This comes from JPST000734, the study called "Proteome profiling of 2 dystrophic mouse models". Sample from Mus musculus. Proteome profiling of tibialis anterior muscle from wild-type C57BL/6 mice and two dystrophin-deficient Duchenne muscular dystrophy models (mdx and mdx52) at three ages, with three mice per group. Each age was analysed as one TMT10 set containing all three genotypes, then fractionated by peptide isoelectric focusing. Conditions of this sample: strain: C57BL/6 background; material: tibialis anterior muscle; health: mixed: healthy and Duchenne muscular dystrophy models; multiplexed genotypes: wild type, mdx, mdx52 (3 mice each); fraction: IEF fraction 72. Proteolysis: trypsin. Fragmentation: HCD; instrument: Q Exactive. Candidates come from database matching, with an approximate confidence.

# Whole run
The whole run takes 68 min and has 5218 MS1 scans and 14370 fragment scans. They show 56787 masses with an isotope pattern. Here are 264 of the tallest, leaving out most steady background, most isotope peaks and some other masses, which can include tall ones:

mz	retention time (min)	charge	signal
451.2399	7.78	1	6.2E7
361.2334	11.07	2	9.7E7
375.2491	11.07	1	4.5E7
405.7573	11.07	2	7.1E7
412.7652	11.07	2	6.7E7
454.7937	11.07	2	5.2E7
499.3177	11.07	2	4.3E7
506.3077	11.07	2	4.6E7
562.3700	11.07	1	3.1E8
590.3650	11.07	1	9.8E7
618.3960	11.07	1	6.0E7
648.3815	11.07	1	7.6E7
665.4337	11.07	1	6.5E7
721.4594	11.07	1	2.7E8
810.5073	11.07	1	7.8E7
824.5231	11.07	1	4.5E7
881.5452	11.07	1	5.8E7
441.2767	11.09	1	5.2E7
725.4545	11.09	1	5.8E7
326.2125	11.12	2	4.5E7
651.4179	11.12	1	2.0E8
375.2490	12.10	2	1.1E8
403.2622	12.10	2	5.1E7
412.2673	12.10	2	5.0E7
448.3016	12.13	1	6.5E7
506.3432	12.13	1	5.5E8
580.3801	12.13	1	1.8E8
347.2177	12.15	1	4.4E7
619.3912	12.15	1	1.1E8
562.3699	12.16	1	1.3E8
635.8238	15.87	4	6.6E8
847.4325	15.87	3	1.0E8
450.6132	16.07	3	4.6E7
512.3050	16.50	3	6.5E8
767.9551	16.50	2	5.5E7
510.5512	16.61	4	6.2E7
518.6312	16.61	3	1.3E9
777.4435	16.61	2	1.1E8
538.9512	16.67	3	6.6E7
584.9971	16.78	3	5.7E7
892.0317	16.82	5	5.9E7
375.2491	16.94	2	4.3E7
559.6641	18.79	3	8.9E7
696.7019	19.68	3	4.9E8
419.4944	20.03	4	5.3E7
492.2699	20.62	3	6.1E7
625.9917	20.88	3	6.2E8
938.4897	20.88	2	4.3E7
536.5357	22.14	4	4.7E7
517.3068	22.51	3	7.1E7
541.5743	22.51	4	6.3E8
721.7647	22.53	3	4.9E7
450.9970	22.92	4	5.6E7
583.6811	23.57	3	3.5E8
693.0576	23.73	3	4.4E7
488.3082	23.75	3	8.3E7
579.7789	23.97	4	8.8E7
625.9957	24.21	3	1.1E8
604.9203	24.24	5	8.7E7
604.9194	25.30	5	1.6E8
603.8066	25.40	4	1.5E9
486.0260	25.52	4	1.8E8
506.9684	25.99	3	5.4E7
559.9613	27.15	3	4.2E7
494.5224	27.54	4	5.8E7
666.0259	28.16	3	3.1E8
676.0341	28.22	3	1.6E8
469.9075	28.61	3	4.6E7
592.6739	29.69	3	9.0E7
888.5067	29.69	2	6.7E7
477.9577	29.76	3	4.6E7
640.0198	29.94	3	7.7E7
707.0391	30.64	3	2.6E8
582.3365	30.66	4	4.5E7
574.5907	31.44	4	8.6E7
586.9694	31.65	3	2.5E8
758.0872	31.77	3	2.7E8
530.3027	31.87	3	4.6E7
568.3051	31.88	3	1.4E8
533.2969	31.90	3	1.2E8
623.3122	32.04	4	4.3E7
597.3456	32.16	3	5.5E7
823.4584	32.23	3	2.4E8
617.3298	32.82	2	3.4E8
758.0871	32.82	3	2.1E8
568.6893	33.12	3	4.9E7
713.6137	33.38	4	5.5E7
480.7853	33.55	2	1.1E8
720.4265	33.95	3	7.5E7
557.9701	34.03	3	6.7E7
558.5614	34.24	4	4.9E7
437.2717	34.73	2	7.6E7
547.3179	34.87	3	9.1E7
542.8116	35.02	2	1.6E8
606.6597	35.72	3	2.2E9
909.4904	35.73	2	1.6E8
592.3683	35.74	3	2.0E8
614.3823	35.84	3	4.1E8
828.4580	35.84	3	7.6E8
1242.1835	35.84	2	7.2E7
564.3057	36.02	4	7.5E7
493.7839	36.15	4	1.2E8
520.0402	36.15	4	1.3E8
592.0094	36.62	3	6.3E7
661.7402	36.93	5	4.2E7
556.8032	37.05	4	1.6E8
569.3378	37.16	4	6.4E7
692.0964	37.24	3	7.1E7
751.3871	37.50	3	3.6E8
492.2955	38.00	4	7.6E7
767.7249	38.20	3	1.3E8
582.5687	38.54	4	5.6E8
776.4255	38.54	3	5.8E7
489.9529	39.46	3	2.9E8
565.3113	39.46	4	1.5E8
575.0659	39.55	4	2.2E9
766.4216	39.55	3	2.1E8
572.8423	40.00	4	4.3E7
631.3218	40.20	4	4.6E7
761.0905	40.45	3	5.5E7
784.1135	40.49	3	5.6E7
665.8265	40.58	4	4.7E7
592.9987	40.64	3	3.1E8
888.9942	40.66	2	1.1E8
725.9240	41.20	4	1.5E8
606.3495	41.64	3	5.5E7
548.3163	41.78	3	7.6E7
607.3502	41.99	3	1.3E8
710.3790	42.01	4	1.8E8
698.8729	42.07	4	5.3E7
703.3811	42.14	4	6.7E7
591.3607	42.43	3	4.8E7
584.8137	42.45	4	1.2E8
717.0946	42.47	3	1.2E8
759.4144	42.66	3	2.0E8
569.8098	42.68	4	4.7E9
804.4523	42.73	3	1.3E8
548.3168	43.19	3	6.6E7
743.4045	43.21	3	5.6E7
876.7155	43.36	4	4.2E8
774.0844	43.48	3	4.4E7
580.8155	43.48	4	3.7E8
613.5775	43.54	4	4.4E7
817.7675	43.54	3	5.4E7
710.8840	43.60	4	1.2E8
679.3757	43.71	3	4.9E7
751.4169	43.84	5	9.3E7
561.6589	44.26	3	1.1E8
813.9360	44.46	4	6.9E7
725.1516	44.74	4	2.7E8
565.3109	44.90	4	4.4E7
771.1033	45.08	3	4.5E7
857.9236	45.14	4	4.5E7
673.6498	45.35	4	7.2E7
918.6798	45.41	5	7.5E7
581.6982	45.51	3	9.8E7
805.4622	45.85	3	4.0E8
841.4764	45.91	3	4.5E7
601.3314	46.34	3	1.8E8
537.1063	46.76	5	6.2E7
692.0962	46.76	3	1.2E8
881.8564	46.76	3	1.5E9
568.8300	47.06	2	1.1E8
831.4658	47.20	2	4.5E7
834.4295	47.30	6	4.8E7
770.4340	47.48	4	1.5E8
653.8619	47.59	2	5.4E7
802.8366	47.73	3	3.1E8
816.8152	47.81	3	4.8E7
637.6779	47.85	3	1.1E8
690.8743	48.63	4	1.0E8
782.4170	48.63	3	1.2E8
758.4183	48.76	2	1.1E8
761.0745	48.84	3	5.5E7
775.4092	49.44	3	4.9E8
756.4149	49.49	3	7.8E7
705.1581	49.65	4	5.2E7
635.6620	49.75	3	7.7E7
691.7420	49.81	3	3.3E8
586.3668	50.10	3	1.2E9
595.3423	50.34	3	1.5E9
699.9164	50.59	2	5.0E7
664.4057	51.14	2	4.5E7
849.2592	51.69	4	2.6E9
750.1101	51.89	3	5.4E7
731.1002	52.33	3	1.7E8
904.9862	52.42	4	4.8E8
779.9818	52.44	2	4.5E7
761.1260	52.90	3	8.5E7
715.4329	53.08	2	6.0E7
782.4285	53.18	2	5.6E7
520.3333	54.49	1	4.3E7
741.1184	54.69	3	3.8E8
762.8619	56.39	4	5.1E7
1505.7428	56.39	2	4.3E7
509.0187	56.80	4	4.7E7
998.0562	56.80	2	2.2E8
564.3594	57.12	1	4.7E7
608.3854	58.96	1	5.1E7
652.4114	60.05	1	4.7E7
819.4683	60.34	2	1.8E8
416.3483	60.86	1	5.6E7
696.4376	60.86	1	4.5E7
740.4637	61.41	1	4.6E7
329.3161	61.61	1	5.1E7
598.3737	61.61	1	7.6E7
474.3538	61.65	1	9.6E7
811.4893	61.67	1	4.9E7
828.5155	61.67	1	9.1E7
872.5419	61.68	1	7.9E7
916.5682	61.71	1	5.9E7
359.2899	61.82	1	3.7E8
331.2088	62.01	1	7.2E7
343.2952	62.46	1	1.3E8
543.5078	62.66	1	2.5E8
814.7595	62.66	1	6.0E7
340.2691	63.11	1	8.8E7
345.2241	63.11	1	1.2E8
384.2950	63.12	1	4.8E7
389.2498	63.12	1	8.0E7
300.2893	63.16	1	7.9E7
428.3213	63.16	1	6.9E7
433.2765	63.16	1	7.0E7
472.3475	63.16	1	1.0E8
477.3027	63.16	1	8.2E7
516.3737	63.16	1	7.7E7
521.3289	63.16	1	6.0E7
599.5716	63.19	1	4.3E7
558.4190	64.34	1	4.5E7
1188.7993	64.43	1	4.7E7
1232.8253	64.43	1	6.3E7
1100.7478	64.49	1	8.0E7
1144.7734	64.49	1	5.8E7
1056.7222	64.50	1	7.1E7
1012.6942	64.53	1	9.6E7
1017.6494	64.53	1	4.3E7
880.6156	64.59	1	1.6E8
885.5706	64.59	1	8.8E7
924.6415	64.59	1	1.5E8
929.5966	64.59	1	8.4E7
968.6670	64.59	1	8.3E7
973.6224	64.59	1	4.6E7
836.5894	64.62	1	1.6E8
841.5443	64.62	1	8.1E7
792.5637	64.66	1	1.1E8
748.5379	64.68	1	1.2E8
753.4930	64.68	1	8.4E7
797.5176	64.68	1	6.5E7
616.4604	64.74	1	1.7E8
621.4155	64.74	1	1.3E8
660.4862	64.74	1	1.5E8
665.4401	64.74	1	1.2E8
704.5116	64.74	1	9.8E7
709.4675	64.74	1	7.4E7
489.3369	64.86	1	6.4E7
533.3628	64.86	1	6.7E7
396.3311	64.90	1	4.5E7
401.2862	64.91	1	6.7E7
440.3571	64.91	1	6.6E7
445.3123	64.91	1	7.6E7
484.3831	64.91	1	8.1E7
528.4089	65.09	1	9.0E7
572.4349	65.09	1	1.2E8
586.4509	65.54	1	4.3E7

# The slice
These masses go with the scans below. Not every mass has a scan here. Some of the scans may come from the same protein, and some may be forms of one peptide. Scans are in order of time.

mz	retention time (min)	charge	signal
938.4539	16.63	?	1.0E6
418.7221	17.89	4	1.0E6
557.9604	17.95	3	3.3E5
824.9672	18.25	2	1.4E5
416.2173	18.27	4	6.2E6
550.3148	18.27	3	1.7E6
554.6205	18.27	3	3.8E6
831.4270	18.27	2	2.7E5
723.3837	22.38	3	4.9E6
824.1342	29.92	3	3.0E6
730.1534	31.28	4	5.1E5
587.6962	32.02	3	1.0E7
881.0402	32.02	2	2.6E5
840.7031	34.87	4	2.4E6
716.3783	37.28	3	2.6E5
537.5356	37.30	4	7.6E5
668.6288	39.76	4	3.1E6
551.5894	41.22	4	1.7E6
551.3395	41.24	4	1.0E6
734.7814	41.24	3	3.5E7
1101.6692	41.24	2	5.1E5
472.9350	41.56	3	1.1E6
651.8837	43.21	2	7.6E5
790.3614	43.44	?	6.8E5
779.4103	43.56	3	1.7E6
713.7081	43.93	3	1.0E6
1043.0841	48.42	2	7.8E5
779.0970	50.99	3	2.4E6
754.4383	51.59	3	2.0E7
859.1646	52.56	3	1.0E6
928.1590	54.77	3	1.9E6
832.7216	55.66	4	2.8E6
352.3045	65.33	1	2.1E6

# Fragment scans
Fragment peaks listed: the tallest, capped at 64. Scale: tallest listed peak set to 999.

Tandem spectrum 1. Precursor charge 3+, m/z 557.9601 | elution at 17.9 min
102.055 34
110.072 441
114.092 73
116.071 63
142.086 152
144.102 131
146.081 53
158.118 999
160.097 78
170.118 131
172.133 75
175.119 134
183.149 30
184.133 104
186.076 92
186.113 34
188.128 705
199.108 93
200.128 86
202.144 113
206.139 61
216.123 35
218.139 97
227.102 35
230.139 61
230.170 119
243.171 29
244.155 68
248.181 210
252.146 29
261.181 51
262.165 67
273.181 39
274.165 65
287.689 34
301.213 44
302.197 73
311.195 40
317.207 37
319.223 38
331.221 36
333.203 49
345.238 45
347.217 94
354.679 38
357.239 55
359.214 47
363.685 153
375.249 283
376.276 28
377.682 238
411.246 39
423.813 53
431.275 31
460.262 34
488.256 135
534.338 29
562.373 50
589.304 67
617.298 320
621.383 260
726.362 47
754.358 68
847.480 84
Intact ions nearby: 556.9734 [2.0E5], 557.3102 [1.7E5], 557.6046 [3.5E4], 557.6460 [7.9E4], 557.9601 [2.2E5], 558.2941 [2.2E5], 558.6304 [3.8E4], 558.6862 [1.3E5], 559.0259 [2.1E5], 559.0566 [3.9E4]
Fragment ions:
mz,ion
175.12,y1
411.25,y3
621.38,y5
311.20,y5(2+)
847.48,y7
359.21,b1
488.26,b2
617.30,b3
754.36,b4
377.68,b4(2+)
331.22,a1
460.26,a2
589.30,a3
726.36,a4
102.06,E immonium
110.07,H immonium
230.17,intact tag
Candidates:
  (tmt)-EEEHAPEPIVHR - 99%
From: Cardiomyopathy-associated protein 5 (Cmya5, E9QLJ0)

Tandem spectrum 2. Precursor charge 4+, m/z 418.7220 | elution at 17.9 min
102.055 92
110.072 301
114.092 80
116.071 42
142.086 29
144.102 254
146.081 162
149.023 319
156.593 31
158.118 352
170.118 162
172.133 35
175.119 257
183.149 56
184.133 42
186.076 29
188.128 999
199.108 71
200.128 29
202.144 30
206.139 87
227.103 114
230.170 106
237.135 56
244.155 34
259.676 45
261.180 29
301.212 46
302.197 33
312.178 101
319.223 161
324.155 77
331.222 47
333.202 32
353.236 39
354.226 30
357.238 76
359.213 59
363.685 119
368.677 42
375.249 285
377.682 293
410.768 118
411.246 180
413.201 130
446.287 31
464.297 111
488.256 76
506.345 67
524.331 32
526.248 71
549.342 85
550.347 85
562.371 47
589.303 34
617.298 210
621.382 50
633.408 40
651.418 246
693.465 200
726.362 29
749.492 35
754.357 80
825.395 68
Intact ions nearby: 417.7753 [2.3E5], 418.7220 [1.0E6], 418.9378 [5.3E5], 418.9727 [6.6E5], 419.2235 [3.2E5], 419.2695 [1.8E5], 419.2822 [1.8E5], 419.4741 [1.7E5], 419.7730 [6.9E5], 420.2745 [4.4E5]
The same neutral mass as scan 1, at another charge and at about the same time. Recurring here: that scan's b1, b2, b3, b4, b4(2+), y1, y3 and y5.
Fragment ions:
mz,ion
175.12,y1
312.18,y2
156.59,y2(2+)
411.25,y3
524.33,y4
621.38,y5
359.21,b1
488.26,b2
617.30,b3
754.36,b4
377.68,b4(2+)
825.40,b5
413.20,b5(2+)
526.25,b7(2+)
368.68,b4-H2O(2+)
331.22,a1
589.30,a3
726.36,a4
324.16,PEP internal
102.06,E immonium
110.07,H immonium
230.17,intact tag
Candidates:
  (tmt)-EEEHAPEPIVHR - 99%
From: Cardiomyopathy-associated protein 5 (Cmya5, E9QLJ0)

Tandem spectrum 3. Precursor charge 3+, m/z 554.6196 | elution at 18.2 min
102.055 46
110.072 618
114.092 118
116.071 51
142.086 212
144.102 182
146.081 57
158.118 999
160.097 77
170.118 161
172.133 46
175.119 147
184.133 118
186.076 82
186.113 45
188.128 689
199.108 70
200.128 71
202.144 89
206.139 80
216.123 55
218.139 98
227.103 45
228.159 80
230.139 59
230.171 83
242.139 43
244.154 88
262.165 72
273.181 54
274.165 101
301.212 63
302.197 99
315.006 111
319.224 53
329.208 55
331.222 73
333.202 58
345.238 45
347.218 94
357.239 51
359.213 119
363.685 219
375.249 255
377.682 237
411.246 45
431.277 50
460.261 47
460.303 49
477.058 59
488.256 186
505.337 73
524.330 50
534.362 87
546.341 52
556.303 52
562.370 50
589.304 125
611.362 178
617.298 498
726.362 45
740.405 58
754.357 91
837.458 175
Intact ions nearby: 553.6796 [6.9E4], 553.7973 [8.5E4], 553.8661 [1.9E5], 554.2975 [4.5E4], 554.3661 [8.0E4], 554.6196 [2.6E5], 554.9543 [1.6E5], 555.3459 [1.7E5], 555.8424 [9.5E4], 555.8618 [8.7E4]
Fragment ions:
mz,ion
175.12,y1
411.25,y3
524.33,y4
611.36,y5
740.41,y6
837.46,y7
359.21,b1
488.26,b2
617.30,b3
754.36,b4
377.68,b4(2+)
331.22,a1
460.26,a2
589.30,a3
726.36,a4
102.06,E immonium
110.07,H immonium
230.17,intact tag
Candidates:
  (tmt)-EEEHAPESIVHR - 99%
From: Cardiomyopathy-associated protein 5 (Cmya5, E9QLJ0)

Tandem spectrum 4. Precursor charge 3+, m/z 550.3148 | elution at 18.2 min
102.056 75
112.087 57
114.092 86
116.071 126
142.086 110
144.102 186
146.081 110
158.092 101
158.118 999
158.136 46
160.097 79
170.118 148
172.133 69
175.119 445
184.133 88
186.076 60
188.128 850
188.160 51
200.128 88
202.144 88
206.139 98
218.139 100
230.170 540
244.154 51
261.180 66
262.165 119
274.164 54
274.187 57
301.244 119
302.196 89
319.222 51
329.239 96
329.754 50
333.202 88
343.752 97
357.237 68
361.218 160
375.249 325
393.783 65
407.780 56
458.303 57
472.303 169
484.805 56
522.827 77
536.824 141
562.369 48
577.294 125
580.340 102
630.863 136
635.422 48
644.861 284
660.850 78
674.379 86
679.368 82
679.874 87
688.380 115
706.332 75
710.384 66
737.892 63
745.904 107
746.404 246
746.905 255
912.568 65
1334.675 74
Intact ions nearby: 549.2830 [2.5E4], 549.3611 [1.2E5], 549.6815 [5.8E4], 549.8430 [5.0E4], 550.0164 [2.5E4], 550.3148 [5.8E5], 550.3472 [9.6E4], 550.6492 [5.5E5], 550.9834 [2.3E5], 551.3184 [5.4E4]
Fragment ions:
mz,ion
175.12,y1
274.19,y2
361.22,y3
577.29,y5
706.33,y6
660.85,y9(2+)
329.24,b1
343.75,b2(2+)
407.78,b3(2+)
472.30,b4(2+)
536.82,b5(2+)
580.34,b6(2+)
644.86,b7(2+)
688.38,b8(2+)
158.09,y1-NH3
679.37,b8-H2O(2+)
301.24,a1
102.06,E immonium
112.09,R-NH3 immonium
230.17,intact tag
679.87,b8-H2O(2+) 13C
Candidates:
  (tmt)-VK(tmt)QEESESVR - 99%
From: Platelet-activating factor acetylhydrolase (Pla2g7, Q60963)

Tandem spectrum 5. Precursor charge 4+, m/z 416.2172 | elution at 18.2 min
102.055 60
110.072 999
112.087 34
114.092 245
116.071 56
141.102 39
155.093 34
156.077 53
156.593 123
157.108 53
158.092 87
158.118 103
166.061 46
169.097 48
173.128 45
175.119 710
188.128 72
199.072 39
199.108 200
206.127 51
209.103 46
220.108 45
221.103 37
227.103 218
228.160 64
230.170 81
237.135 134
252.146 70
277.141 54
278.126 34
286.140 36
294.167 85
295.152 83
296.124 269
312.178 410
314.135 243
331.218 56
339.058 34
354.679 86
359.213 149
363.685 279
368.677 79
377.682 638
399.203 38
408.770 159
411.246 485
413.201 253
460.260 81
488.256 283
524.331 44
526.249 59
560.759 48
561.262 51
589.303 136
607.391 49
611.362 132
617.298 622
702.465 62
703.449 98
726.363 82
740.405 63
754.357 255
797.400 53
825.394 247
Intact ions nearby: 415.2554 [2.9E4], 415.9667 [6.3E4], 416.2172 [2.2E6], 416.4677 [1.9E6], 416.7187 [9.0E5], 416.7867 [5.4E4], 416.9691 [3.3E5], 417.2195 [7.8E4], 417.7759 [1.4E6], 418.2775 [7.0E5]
Same neutral mass as scan 3, in a different charge state and at about the same time. The peaks in common include that scan's b3, b4, b4(2+), y1, y3, y4, y5 and y6.
Fragment ions:
mz,ion
175.12,y1
312.18,y2
156.59,y2(2+)
411.25,y3
206.13,y3(2+)
524.33,y4
611.36,y5
740.41,y6
359.21,b1
488.26,b2
617.30,b3
754.36,b4
377.68,b4(2+)
825.39,b5
413.20,b5(2+)
526.25,b7(2+)
157.11,y1-H2O
158.09,y1-NH3
294.17,y2-H2O
295.15,y2-NH3
368.68,b4-H2O(2+)
560.76,b8-H2O(2+)
331.22,a1
460.26,a2
589.30,a3
726.36,a4
797.40,a5
141.10,AP-CO internal
169.10,AP internal
199.11,PE-CO internal
209.10,HA internal
227.10,PE internal
237.14,VH internal
296.12,PES-H2O internal
314.14,PES internal
102.06,E immonium
110.07,H immonium
112.09,R-NH3 immonium
230.17,intact tag
561.26,b8-H2O(2+) 13C
Candidates:
  (tmt)-EEEHAPESIVHR - 99%
From: Cardiomyopathy-associated protein 5 (Cmya5, E9QLJ0)

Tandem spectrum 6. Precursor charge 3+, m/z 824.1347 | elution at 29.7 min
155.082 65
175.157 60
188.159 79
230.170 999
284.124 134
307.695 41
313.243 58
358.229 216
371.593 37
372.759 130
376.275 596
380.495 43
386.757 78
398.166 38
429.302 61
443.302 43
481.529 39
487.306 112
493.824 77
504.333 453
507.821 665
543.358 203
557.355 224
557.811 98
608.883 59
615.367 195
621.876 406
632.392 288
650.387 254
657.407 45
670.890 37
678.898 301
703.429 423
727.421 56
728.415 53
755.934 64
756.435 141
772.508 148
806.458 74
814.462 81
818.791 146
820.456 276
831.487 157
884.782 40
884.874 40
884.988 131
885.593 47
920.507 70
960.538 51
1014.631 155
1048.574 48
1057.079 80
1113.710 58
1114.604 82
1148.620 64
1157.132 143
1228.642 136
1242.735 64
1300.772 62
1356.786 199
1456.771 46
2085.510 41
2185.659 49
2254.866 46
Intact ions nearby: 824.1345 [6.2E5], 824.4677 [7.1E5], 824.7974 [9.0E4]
Fragment ions:
mz,ion
376.28,y1
504.33,y2
632.39,y3
703.43,y4
831.49,y5
960.54,y6
1114.60,y8
557.81,y8(2+)
1228.64,y10
1456.77,y12
1057.08,y16(2+)
358.23,b1
772.51,b3
386.76,b3(2+)
885.59,b4
443.30,b4(2+)
1014.63,b5
507.82,b5(2+)
1113.71,b6
557.36,b6(2+)
1242.74,b7
621.88,b7(2+)
650.39,b8(2+)
1356.79,b9
678.90,b9(2+)
727.42,b10(2+)
755.93,b11(2+)
820.46,b12(2+)
487.31,y2-NH3
615.37,y3-NH3
814.46,y5-NH3
1048.57,y16-NH3(2+)
155.08,GP internal
284.12,PGE internal
230.17,intact tag
Candidates:
  (tmt)-QGK(tmt)LEVEGGPGEQAQQK(tmt) - 99%
From: Transcription elongation factor A protein-like 5 (Tceal5, Q8CCT4)

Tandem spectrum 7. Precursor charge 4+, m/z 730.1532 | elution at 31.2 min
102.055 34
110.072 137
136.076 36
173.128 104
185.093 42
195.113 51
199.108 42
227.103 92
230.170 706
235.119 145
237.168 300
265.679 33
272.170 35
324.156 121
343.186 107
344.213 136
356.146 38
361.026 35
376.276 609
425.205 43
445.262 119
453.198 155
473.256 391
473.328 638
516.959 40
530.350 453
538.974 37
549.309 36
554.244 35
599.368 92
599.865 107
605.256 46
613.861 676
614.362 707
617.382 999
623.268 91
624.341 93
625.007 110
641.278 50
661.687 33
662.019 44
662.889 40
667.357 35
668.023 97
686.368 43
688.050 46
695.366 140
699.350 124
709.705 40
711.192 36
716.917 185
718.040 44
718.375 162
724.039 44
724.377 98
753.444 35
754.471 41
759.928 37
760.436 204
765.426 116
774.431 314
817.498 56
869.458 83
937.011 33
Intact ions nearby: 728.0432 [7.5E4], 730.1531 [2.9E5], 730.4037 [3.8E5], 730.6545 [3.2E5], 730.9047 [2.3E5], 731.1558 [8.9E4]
Fragment ions:
mz,ion
376.28,y1
473.33,y2
237.17,y2(2+)
530.35,y3
265.68,y3(2+)
617.38,y4
817.50,y6
344.21,b1
473.26,b2
699.35,b4
869.46,b6
613.86,b7(2+)
774.43,b10(2+)
624.34,b13(3+)
667.36,b14(3+)
599.37,y4-H2O
765.43,b10-H2O(2+)
445.26,a2
185.09,SP internal
195.11,PP internal
199.11,EP-CO internal
227.10,EP internal
235.12,PH internal
324.16,PPE internal
356.15,EPE internal
453.20,PPEE internal
554.24,PPEET internal
641.28,PPEETS internal
754.47,PEVAK(tmt) internal
102.06,E immonium
110.07,H immonium
230.17,intact tag
614.36,b7(2+) 13C
Candidates:
  (tmt)-NEPEVAK(tmt)PHSPPEETSISGPK(tmt) - 99%
From: Cardiomyopathy-associated protein 5 (Cmya5, E9QLJ0)

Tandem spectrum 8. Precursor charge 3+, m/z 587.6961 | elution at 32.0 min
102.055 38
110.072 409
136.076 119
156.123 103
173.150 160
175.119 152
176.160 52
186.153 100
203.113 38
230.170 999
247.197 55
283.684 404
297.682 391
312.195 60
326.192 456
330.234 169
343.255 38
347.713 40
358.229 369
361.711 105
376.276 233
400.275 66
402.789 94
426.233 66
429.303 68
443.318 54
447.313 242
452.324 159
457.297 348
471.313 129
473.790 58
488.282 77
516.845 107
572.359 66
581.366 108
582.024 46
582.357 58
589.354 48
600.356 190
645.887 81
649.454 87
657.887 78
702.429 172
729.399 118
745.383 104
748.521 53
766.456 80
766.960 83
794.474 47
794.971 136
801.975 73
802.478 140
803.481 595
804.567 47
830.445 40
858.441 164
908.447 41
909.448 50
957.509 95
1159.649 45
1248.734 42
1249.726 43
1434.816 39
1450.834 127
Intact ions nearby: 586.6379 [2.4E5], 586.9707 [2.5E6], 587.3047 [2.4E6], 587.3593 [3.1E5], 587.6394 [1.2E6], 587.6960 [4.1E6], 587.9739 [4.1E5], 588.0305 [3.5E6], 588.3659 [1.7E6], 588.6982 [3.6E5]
Fragment ions:
mz,ion
376.28,y1
447.31,y2
804.57,y3
402.79,y3(2+)
452.32,y4(2+)
516.85,y5(2+)
581.37,y6(2+)
645.89,y7(2+)
702.43,y8(2+)
358.23,b1
471.31,b2
600.36,b3
729.40,b4
858.44,b5
957.51,b6
657.89,b7(2+)
429.30,y2-H2O
330.23,a1
443.32,a2
572.36,a3
830.45,a5
582.02,prec-NH3(3+)
102.06,E immonium
230.17,intact tag
582.36,prec-NH3(3+) 13C
Candidates:
  (tmt)-QLEEEVK(tmt)AK(tmt) - 99%
From: Myosin-2 (Myh2, G3UW82) (or a close relative)
Probably co-isolated: (tmt)-IGGHGAEYGAEALER, charge 3, m/z 586.97; its peaks: y1 175.12, b2 400.28, b3 457.30, y4 488.28, y7 745.38, y8 908.45

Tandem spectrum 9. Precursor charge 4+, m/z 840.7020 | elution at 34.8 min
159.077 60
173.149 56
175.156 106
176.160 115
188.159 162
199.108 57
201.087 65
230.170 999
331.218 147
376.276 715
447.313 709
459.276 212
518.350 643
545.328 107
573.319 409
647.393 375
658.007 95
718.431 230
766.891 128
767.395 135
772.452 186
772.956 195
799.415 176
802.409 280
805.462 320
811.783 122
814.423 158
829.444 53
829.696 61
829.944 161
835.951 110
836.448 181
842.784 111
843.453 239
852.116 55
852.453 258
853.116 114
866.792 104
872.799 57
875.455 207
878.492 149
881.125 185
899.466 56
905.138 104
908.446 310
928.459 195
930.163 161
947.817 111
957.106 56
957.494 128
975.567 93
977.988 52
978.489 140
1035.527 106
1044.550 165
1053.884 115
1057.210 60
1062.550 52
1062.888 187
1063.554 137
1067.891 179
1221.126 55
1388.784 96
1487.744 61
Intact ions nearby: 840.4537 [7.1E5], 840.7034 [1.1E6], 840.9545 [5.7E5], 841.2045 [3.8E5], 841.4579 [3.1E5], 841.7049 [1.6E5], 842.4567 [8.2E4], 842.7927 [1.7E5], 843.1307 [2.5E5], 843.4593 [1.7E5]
Fragment ions:
mz,ion
376.28,y1
447.31,y2
518.35,y3
647.39,y4
718.43,y5
805.46,y6
975.57,y8
772.45,y13(2+)
878.49,y15(2+)
331.22,b1
459.28,b2
573.32,b3
799.42,b5
928.46,b6
766.89,b9(2+)
802.41,b10(2+)
908.45,b12(2+)
658.01,b13(3+)
1221.13,b18(2+)
814.42,b18(3+)
852.12,b19(3+)
881.13,b20(3+)
947.82,b22(3+)
977.99,b13-NH3(2+)
545.33,a3
835.95,prec-H2O(4+)
159.08,TG internal
199.11,PT internal
201.09,AE internal
230.17,intact tag
767.40,b9(2+) 13C
772.96,y13(2+) 13C
852.45,b19(3+) 13C
978.49,b13-NH3(2+) 13C
Candidates:
  (tmt)-TQNPEESC(cam)K(tmt)APDRIPTTGISAEAAK(tmt) at M+1 - 99%
From: Myosin XVIIIb (Myo18b, E9PV66)

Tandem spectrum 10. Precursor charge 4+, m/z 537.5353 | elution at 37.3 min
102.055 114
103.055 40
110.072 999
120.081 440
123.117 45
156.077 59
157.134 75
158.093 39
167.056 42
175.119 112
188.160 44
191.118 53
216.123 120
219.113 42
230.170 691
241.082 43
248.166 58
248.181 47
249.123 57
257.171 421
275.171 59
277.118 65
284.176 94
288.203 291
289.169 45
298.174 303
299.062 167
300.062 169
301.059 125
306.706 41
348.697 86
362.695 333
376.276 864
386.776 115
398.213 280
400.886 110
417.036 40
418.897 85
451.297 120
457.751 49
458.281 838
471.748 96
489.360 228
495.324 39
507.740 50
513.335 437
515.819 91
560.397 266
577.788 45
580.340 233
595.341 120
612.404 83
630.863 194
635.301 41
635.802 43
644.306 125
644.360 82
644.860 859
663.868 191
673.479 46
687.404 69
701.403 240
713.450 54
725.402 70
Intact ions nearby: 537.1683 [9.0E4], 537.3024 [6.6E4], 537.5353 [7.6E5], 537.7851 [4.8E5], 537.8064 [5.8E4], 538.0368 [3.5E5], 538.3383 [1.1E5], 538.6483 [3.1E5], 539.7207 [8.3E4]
Fragment ions:
mz,ion
376.28,y1
513.34,y2
257.17,y2(2+)
612.40,y3
306.71,y3(2+)
713.45,y4
458.28,b1
595.34,b2
298.17,b2(2+)
362.70,b3(2+)
398.21,b4(2+)
471.75,b5(2+)
644.31,b8(2+)
495.32,y2-H2O
289.17,b2-H2O(2+)
577.79,b7-H2O(2+)
635.30,b8-H2O(2+)
191.12,AF-CO internal
219.11,AF internal
249.12,FT internal
277.12,FE internal
102.06,E immonium
110.07,H immonium
120.08,F immonium
230.17,intact tag
635.80,b8-H2O(2+) 13C
Candidates:
  (tmt)-K(succ)HEAFETDFTVHK(tmt) - 90%
From: Spectrin alpha chain, non-erythrocytic 1 (Sptan1, P16546)

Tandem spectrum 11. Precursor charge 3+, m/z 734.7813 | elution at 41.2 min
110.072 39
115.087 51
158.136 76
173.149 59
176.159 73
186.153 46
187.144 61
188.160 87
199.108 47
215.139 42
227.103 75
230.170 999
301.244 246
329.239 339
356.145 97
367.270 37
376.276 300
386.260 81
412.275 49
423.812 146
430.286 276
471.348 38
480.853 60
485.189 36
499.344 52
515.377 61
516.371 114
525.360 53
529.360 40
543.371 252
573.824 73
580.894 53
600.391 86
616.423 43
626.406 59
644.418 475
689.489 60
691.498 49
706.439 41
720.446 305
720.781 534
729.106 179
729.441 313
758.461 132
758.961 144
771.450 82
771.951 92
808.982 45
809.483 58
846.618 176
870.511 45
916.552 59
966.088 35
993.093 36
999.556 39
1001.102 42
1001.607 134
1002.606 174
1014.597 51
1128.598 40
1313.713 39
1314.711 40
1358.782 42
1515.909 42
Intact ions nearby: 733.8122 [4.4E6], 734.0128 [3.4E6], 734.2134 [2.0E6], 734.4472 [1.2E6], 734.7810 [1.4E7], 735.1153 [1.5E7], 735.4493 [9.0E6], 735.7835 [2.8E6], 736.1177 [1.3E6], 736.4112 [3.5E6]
Fragment ions:
mz,ion
376.28,y1
367.27,y2(2+)
846.62,y3
423.81,y3(2+)
329.24,b1
430.29,b2
543.37,b3
644.42,b4
870.51,b6
999.56,b7
1128.60,b8
412.28,b2-H2O
525.36,b3-H2O
626.41,b4-H2O
301.24,a1
515.38,a3
616.42,a4
356.15,PEE internal
485.19,PEEE internal
230.17,intact tag
Candidates:
  (tmt)-VTLTPEEEARLK(tmt)K(tmt) at M+1 - 90%
From: L-lactate dehydrogenase A chain (Ldha, P06151)

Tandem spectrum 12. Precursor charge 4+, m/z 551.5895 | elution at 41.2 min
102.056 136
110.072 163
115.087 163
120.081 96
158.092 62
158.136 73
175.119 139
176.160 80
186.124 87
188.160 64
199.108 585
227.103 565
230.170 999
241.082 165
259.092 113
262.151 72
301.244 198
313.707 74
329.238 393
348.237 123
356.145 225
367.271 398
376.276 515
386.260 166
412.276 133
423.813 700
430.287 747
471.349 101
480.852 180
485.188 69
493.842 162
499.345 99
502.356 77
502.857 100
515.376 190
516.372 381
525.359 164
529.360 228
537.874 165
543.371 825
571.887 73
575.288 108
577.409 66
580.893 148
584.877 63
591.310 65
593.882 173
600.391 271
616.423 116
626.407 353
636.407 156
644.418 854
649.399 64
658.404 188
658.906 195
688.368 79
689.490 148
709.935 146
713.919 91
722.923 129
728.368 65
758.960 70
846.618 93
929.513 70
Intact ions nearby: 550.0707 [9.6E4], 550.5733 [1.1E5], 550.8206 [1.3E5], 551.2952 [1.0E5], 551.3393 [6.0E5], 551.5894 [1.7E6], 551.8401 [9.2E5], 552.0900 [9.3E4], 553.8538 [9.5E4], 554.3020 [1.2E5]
Fragment ions:
mz,ion
376.28,y1
367.27,y2(2+)
846.62,y3
423.81,y3(2+)
329.24,b1
430.29,b2
543.37,b3
644.42,b4
412.28,b2-H2O
525.36,b3-H2O
626.41,b4-H2O
301.24,a1
515.38,a3
616.42,a4
199.11,TP internal
227.10,PE internal
241.08,EE-H2O internal
259.09,EE internal
356.15,PEE internal
471.35,LK(tmt) internal
485.19,PEEE internal
102.06,E immonium
230.17,intact tag
Candidates:
  (tmt)-VTLTPEEEARLK(tmt)K(tmt) at M+2 - 90%
From: L-lactate dehydrogenase A chain (Ldha, P06151)

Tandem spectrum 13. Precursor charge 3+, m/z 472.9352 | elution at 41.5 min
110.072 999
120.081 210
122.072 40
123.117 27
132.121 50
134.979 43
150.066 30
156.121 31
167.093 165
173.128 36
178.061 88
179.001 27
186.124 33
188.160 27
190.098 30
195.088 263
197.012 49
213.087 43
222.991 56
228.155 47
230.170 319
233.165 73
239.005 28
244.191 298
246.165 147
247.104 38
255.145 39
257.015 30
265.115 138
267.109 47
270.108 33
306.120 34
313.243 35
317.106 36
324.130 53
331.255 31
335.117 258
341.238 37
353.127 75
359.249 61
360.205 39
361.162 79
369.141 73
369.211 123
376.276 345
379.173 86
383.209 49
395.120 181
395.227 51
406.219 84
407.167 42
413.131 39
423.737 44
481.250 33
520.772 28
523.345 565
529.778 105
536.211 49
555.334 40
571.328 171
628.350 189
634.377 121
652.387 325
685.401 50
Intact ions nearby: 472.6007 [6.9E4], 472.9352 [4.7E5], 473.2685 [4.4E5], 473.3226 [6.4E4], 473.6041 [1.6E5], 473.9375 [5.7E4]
Fragment ions: nothing assigned
Candidates: no reliable match

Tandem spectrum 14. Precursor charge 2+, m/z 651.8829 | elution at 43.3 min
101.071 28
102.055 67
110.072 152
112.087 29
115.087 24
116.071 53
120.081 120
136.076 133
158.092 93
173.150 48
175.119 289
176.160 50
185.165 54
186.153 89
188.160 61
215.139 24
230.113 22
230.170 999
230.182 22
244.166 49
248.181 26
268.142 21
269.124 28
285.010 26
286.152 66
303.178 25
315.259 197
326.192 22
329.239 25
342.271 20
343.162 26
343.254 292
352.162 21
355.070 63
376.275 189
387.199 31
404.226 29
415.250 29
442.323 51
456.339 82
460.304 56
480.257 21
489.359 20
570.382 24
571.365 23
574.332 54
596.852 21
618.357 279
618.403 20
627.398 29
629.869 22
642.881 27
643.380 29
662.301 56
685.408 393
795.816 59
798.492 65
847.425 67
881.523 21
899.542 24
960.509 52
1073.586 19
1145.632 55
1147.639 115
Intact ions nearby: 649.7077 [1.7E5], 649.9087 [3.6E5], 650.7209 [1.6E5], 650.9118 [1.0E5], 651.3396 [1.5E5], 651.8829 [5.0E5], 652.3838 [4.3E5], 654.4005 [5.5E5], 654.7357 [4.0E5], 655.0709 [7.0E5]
Fragment ions:
mz,ion
175.12,y1
303.18,y2
404.23,y3
618.36,y5
847.43,y7
960.51,y8
343.25,b1
456.34,b2
570.38,b3
685.41,b4
798.49,b5
899.54,b6
158.09,y1-NH3
286.15,y2-NH3
387.20,y3-NH3
881.52,b6-H2O
315.26,a1
642.88,prec-H2O(2+)
343.16,IND internal
101.07,Q immonium
112.09,R-NH3 immonium
230.17,intact tag
643.38,prec-H2O(2+) 13C
Candidates:
  (tmt)-LINDLTTQR - 99%
From: Myosin-2 (Myh2, G3UW82)

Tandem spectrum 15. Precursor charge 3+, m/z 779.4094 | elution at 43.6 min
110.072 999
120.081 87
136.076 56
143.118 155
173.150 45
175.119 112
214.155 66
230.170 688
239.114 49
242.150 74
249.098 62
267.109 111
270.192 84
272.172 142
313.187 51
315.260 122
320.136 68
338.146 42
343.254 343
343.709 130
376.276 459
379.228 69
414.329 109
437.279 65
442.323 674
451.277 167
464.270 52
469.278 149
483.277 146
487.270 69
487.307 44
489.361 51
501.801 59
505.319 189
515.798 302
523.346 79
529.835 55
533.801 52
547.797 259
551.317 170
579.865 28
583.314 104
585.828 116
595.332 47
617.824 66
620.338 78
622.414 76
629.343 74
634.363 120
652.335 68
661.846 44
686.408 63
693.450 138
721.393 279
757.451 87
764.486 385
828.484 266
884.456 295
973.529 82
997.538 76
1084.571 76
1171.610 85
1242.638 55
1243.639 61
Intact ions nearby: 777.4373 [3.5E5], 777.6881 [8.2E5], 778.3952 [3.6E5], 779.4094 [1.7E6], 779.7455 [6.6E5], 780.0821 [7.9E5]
Fragment ions:
mz,ion
376.28,y1
505.32,y2
634.36,y3
721.39,y4
884.46,y5
997.54,y6
1084.57,y7
1171.61,y8
1242.64,y9
343.25,b1
442.32,b2
686.41,b4
757.45,b5
828.48,b6
483.28,b7(2+)
547.80,b8(2+)
583.31,b9(2+)
487.31,y2-H2O
622.41,b4-CH4SO
693.45,b5-CH4SO
764.49,b6-CH4SO
617.82,b10-H2O(2+)
315.26,a1
414.33,a2
239.11,HE-CO internal
249.10,HE-H2O internal
267.11,HE internal
320.14,AHE-H2O internal
338.15,AHE internal
110.07,H immonium
136.08,Y immonium
230.17,intact tag
1243.64,y9 13C
Candidates:
  (tmt)-LVPM(ox)AAHEASSLYSEEK(tmt) - 99%
From: Tyrosine-protein phosphatase non-receptor type 23 (Ptpn23, Q6PB44)

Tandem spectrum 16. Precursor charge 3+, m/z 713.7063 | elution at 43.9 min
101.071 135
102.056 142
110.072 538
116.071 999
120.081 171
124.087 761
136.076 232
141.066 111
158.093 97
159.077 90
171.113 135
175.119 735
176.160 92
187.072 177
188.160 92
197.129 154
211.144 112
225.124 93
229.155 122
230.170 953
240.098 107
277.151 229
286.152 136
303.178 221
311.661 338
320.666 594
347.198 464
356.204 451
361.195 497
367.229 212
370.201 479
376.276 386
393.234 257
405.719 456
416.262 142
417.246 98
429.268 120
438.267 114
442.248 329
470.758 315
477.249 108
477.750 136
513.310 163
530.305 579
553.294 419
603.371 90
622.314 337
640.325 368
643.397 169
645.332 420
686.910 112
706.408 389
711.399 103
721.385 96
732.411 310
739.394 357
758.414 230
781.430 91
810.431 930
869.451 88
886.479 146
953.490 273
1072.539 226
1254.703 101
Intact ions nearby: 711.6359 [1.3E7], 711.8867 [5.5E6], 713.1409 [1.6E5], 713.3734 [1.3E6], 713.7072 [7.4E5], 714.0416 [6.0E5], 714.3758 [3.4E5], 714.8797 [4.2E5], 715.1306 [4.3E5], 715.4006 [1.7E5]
Fragment ions: nothing assigned
Candidates: unassigned

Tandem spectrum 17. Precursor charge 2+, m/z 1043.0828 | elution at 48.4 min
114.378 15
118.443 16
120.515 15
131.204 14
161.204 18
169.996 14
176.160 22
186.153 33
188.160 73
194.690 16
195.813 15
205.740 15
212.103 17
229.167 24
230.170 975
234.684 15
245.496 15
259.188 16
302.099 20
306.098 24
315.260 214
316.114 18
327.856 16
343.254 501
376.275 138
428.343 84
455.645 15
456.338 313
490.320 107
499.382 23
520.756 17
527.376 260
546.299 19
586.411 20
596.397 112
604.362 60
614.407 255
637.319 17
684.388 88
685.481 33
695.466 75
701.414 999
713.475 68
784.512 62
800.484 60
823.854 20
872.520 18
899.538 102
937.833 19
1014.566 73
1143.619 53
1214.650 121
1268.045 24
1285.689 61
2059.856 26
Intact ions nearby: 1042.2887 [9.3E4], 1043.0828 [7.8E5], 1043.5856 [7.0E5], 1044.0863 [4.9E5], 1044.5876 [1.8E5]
Fragment ions:
mz,ion
376.28,y1
490.32,y2
604.36,y3
701.41,y4
800.48,y5
343.25,b1
456.34,b2
527.38,b3
614.41,b4
713.48,b5
784.51,b6
899.54,b7
1014.57,b8
1143.62,b9
1214.65,b10
1285.69,b11
684.39,y4-NH3
596.40,b4-H2O
695.47,b5-H2O
315.26,a1
428.34,a2
499.38,a3
586.41,a4
685.48,a5
212.10,PN internal
302.10,ADD internal
316.11,DEA internal
230.17,intact tag
Candidates:
  (tmt)-LIASVADDEAAVPNNK(tmt) - 99%
From: L-lactate dehydrogenase B chain (Ldhb, P16125)

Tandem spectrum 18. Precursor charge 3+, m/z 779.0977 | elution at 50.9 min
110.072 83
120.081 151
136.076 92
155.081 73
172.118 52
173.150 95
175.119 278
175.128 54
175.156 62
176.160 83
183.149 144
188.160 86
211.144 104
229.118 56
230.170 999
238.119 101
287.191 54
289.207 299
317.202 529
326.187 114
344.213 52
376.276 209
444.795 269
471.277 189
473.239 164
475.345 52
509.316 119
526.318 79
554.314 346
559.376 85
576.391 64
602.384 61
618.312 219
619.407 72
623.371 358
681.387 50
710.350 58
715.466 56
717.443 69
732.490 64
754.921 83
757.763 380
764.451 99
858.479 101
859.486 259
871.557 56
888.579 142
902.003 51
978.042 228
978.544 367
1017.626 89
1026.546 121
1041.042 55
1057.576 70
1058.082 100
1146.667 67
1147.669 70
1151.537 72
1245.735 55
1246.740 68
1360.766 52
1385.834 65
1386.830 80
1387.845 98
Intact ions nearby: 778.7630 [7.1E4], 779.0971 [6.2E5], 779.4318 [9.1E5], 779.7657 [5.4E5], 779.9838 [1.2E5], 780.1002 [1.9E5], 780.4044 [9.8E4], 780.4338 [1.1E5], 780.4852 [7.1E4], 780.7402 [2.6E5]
Fragment ions:
mz,ion
175.12,y1
619.41,y3
732.49,y4
888.58,y6
444.80,y6(2+)
1017.63,y7
509.32,y7(2+)
1146.67,y8
1245.74,y9
623.37,y9(2+)
1360.77,y10
859.49,y13(2+)
317.20,b1
471.28,b3
618.31,b4
602.38,y3-NH3
715.47,y4-NH3
871.56,y6-NH3
554.31,b4-CH4SO
764.45,b6-CH4SO
1026.55,b8-CH4SO
289.21,a1
757.76,prec-CH4SO(3+)
473.24,PLFD internal
120.08,F immonium
230.17,intact tag
1147.67,y8 13C
1246.74,y9 13C
Candidates:
  (tmt)-SPGM(ox)PLFDVEEGVLSK(tmt)R - 99%
From: Cardiomyopathy-associated protein 5 (Cmya5, E9QLJ0)

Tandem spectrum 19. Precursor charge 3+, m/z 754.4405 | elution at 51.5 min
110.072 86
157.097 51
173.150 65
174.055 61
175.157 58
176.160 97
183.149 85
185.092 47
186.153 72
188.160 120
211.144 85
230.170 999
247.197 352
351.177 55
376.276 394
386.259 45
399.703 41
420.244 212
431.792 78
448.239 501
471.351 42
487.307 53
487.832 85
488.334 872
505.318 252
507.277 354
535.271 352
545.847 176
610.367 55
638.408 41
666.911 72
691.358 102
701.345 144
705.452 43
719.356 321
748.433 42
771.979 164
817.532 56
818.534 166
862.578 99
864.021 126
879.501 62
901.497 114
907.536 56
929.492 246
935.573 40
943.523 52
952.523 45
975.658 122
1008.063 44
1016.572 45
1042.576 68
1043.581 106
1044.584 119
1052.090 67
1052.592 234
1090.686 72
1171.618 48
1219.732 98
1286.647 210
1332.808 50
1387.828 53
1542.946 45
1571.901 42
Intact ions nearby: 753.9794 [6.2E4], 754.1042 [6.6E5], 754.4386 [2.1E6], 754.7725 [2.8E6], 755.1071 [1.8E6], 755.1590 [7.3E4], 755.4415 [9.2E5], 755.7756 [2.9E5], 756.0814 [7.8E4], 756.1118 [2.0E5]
Fragment ions:
mz,ion
376.28,y1
505.32,y2
862.58,y3
431.79,y3(2+)
975.66,y4
488.33,y4(2+)
1090.69,y5
545.85,y5(2+)
1219.73,y6
610.37,y6(2+)
1332.81,y7
666.91,y7(2+)
1542.95,y9
771.98,y9(2+)
864.02,y11(2+)
907.54,y12(2+)
448.24,b1
535.27,b2
719.36,b4
929.49,b6
1042.58,b7
1171.62,b8
1286.65,b9
943.52,b12(2+)
487.31,y2-H2O
701.35,b4-H2O
420.24,a1
507.28,a2
691.36,a4
901.50,a6
748.43,prec-H2O(3+)
157.10,SP-CO internal
183.15,PL-CO internal
185.09,SP internal
211.14,PL internal
471.35,LK(tmt) internal
230.17,intact tag
Candidates:
  (tmt)-W(diox)SPSPLIEDLK(tmt)EK(tmt) - 90%
From: Acyl-Coenzyme A dehydrogenase family, member 12 (Acad12, D3Z7X0)

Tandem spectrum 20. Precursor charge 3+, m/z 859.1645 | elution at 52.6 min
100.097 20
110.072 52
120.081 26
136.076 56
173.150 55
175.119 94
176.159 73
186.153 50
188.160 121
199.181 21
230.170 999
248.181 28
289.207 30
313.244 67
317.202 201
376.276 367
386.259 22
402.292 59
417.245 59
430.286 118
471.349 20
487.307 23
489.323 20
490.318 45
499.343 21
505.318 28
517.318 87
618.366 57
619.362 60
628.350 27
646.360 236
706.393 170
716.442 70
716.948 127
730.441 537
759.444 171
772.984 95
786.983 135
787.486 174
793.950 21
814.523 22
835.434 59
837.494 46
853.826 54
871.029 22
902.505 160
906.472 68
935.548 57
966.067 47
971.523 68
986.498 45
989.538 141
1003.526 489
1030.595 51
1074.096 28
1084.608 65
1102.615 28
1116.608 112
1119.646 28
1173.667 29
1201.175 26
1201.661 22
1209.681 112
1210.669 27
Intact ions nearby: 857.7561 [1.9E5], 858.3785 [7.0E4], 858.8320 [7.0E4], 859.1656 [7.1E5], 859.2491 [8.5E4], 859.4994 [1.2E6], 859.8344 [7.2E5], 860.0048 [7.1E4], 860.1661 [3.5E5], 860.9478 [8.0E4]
Fragment ions:
mz,ion
376.28,y1
505.32,y2
619.36,y3
706.39,y4
835.43,y5
906.47,y6
1003.53,y7
1116.61,y8
837.49,y11(2+)
317.20,b1
430.29,b2
517.32,b3
646.36,b4
759.44,b5
902.51,b6
989.54,b7
1102.62,b8
730.44,b9(2+)
786.98,b10(2+)
871.03,b12(2+)
935.55,b13(2+)
487.31,y2-H2O
986.50,y7-NH3
628.35,b4-H2O
971.52,b7-H2O
1084.61,b8-H2O
289.21,a1
402.29,a2
489.32,a3
618.37,a4
471.35,LK(tmt) internal
230.17,intact tag
787.49,b10(2+) 13C
Candidates:
  (tmt)-SLSELE(me)SLK(tmt)LPAESNEK(tmt) - 90%
From: Oxysterol-binding protein 1 (Osbp, Q3B7Z2)

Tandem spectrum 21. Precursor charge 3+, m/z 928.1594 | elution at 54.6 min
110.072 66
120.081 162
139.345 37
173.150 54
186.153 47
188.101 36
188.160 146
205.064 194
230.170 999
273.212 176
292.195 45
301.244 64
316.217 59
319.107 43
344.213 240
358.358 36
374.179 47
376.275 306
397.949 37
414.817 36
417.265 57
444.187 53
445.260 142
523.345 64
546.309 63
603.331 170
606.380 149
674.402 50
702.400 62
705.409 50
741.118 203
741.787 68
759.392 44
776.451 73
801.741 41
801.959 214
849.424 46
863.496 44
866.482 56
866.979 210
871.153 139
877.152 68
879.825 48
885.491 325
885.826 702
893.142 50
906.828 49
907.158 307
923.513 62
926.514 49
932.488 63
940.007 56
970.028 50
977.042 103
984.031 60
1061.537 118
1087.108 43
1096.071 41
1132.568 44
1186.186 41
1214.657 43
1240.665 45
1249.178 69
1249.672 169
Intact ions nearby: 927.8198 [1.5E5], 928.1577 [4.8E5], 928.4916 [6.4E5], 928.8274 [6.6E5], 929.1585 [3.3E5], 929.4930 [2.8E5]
Fragment ions:
mz,ion
376.28,y1
523.35,y2
344.21,b1
445.26,b2
546.31,b3
603.33,b4
702.40,b5
932.49,b7
1061.54,b8
1132.57,b9
801.96,b11(2+)
866.48,b12(2+)
940.01,b13(2+)
606.38,y3-CH4SO
316.22,a1
417.27,a2
674.40,a5
906.83,prec-CH4SO(3+)
120.08,F immonium
230.17,intact tag
Candidates:
  (tmt)-NTTGVTEEALK(tmt)EFSM(ox)M(ox)FK(tmt) - 99%
From: Spectrin alpha chain, non-erythrocytic 1 (Sptan1, P16546)

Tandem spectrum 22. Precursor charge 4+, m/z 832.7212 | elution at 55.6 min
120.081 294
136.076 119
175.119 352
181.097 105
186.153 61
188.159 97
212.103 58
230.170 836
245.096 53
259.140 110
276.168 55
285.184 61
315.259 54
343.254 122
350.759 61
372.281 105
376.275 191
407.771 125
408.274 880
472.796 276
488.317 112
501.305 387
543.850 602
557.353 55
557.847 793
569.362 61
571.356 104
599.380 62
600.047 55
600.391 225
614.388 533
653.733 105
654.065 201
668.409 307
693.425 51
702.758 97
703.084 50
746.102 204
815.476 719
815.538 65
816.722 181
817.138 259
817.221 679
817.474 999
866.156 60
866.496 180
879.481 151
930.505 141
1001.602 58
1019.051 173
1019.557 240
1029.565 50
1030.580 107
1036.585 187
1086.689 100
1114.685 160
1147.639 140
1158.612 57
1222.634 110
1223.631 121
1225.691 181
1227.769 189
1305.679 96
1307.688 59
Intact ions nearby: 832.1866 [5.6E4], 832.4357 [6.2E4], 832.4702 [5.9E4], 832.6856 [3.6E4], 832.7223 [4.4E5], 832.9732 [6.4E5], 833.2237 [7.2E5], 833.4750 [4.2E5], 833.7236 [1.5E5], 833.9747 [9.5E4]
Fragment ions:
mz,ion
175.12,y1
276.17,y2
488.32,y4
879.48,y7
343.25,b1
350.76,b2(2+)
815.54,b3
408.27,b3(2+)
472.80,b4(2+)
1001.60,b5
501.31,b5(2+)
1114.69,b6
557.85,b6(2+)
1227.77,b7
614.39,b7(2+)
599.38,b10(3+)
653.73,b11(3+)
702.76,b12(3+)
817.14,b15(3+)
866.16,b16(3+)
259.14,y2-NH3
571.36,y5-CH4SO
668.41,y6-CH4SO
815.48,y7-CH4SO
930.51,y8-CH4SO
1029.57,y9-CH4SO
1158.61,y10-CH4SO
1305.68,y20-H2O(2+)
315.26,a1
1086.69,a6
816.72,prec-CH4SO(4+)
212.10,PN internal
245.10,PM(ox) internal
569.36,PNK(tmt) internal
120.08,F immonium
136.08,Y immonium
230.17,intact tag
654.07,b11(3+) 13C
866.50,b16(3+) 13C
Candidates:
  (tmt)-LK(tmt)DEGLLPNK(tmt)YFEVDFPM(ox)IVTR - 99%
From: Leucine carboxyl methyltransferase 1 (Lcmt1, A2RTH5)

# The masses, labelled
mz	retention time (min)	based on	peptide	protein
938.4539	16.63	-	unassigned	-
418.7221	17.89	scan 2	(tmt)-EEEHAPEPIVHR	Cmya5
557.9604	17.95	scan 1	(tmt)-EEEHAPEPIVHR	Cmya5
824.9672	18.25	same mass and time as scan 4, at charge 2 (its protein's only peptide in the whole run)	(tmt)-VK(tmt)QEESESVR	Pla2g7 (rests on one peptide)
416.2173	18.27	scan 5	(tmt)-EEEHAPESIVHR	Cmya5
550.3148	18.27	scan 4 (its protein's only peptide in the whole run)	(tmt)-VK(tmt)QEESESVR	Pla2g7 (rests on one peptide)
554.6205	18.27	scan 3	(tmt)-EEEHAPESIVHR	Cmya5
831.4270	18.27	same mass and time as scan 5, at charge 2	(tmt)-EEEHAPESIVHR	Cmya5
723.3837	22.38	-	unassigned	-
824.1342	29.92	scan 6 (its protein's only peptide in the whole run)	(tmt)-QGK(tmt)LEVEGGPGEQAQQK(tmt)	Tceal5 (rests on one peptide)
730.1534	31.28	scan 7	(tmt)-NEPEVAK(tmt)PHSPPEETSISGPK(tmt)	Cmya5
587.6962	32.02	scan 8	(tmt)-QLEEEVK(tmt)AK(tmt)	Myh2 (or a close relative)
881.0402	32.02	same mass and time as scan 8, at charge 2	(tmt)-QLEEEVK(tmt)AK(tmt)	Myh2 (or a close relative)
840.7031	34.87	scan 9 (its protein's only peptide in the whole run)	(tmt)-TQNPEESC(cam)K(tmt)APDRIPTTGISAEAAK(tmt) at M+1	Myo18b (rests on one peptide)
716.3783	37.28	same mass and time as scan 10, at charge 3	(tmt)-K(succ)HEAFETDFTVHK(tmt)	Sptan1
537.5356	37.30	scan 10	(tmt)-K(succ)HEAFETDFTVHK(tmt)	Sptan1
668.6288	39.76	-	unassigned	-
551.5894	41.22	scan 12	(tmt)-VTLTPEEEARLK(tmt)K(tmt) at M+2	Ldha
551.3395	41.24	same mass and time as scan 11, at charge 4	(tmt)-VTLTPEEEARLK(tmt)K(tmt) at M+1	Ldha
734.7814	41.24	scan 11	(tmt)-VTLTPEEEARLK(tmt)K(tmt) at M+1	Ldha
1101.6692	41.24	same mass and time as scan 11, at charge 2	(tmt)-VTLTPEEEARLK(tmt)K(tmt) at M+1	Ldha
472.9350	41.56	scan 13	unassigned	-
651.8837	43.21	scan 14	(tmt)-LINDLTTQR	Myh2
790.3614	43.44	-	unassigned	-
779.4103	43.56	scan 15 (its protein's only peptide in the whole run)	(tmt)-LVPM(ox)AAHEASSLYSEEK(tmt)	Ptpn23 (rests on one peptide)
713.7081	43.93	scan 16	unassigned	-
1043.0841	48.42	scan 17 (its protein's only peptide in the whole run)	(tmt)-LIASVADDEAAVPNNK(tmt)	Ldhb (rests on one peptide)
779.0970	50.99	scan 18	(tmt)-SPGM(ox)PLFDVEEGVLSK(tmt)R	Cmya5
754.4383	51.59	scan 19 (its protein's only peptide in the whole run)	(tmt)-W(diox)SPSPLIEDLK(tmt)EK(tmt)	Acad12 (rests on one peptide)
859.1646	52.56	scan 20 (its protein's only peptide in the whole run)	(tmt)-SLSELE(me)SLK(tmt)LPAESNEK(tmt)	Osbp (rests on one peptide)
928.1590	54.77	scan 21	(tmt)-NTTGVTEEALK(tmt)EFSM(ox)M(ox)FK(tmt)	Sptan1
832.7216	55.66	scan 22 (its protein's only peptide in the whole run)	(tmt)-LK(tmt)DEGLLPNK(tmt)YFEVDFPM(ox)IVTR	Lcmt1 (rests on one peptide)
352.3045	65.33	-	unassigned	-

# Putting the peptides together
- Scans 1, 2, 3, 5, 7 and 18: 4 peptides of Cardiomyopathy-associated protein 5 (Cmya5, E9QLJ0). These scans cover residues 483-494, 519-530, 1386-1406 and 2767-2783 of its 3676 residues.
- Scans 8 and 14: 2 peptides of Myosin-2 (Myh2, G3UW82). These scans cover residues 1276-1284 and 1325-1333 of its 1942 residues. 1 of the peptides could also come from a close relative.
- Scans 10 and 21: 2 peptides of Spectrin alpha chain, non-erythrocytic 1 (Sptan1, P16546). These scans cover residues 1911-1923 and 2316-2333 of its 2472 residues.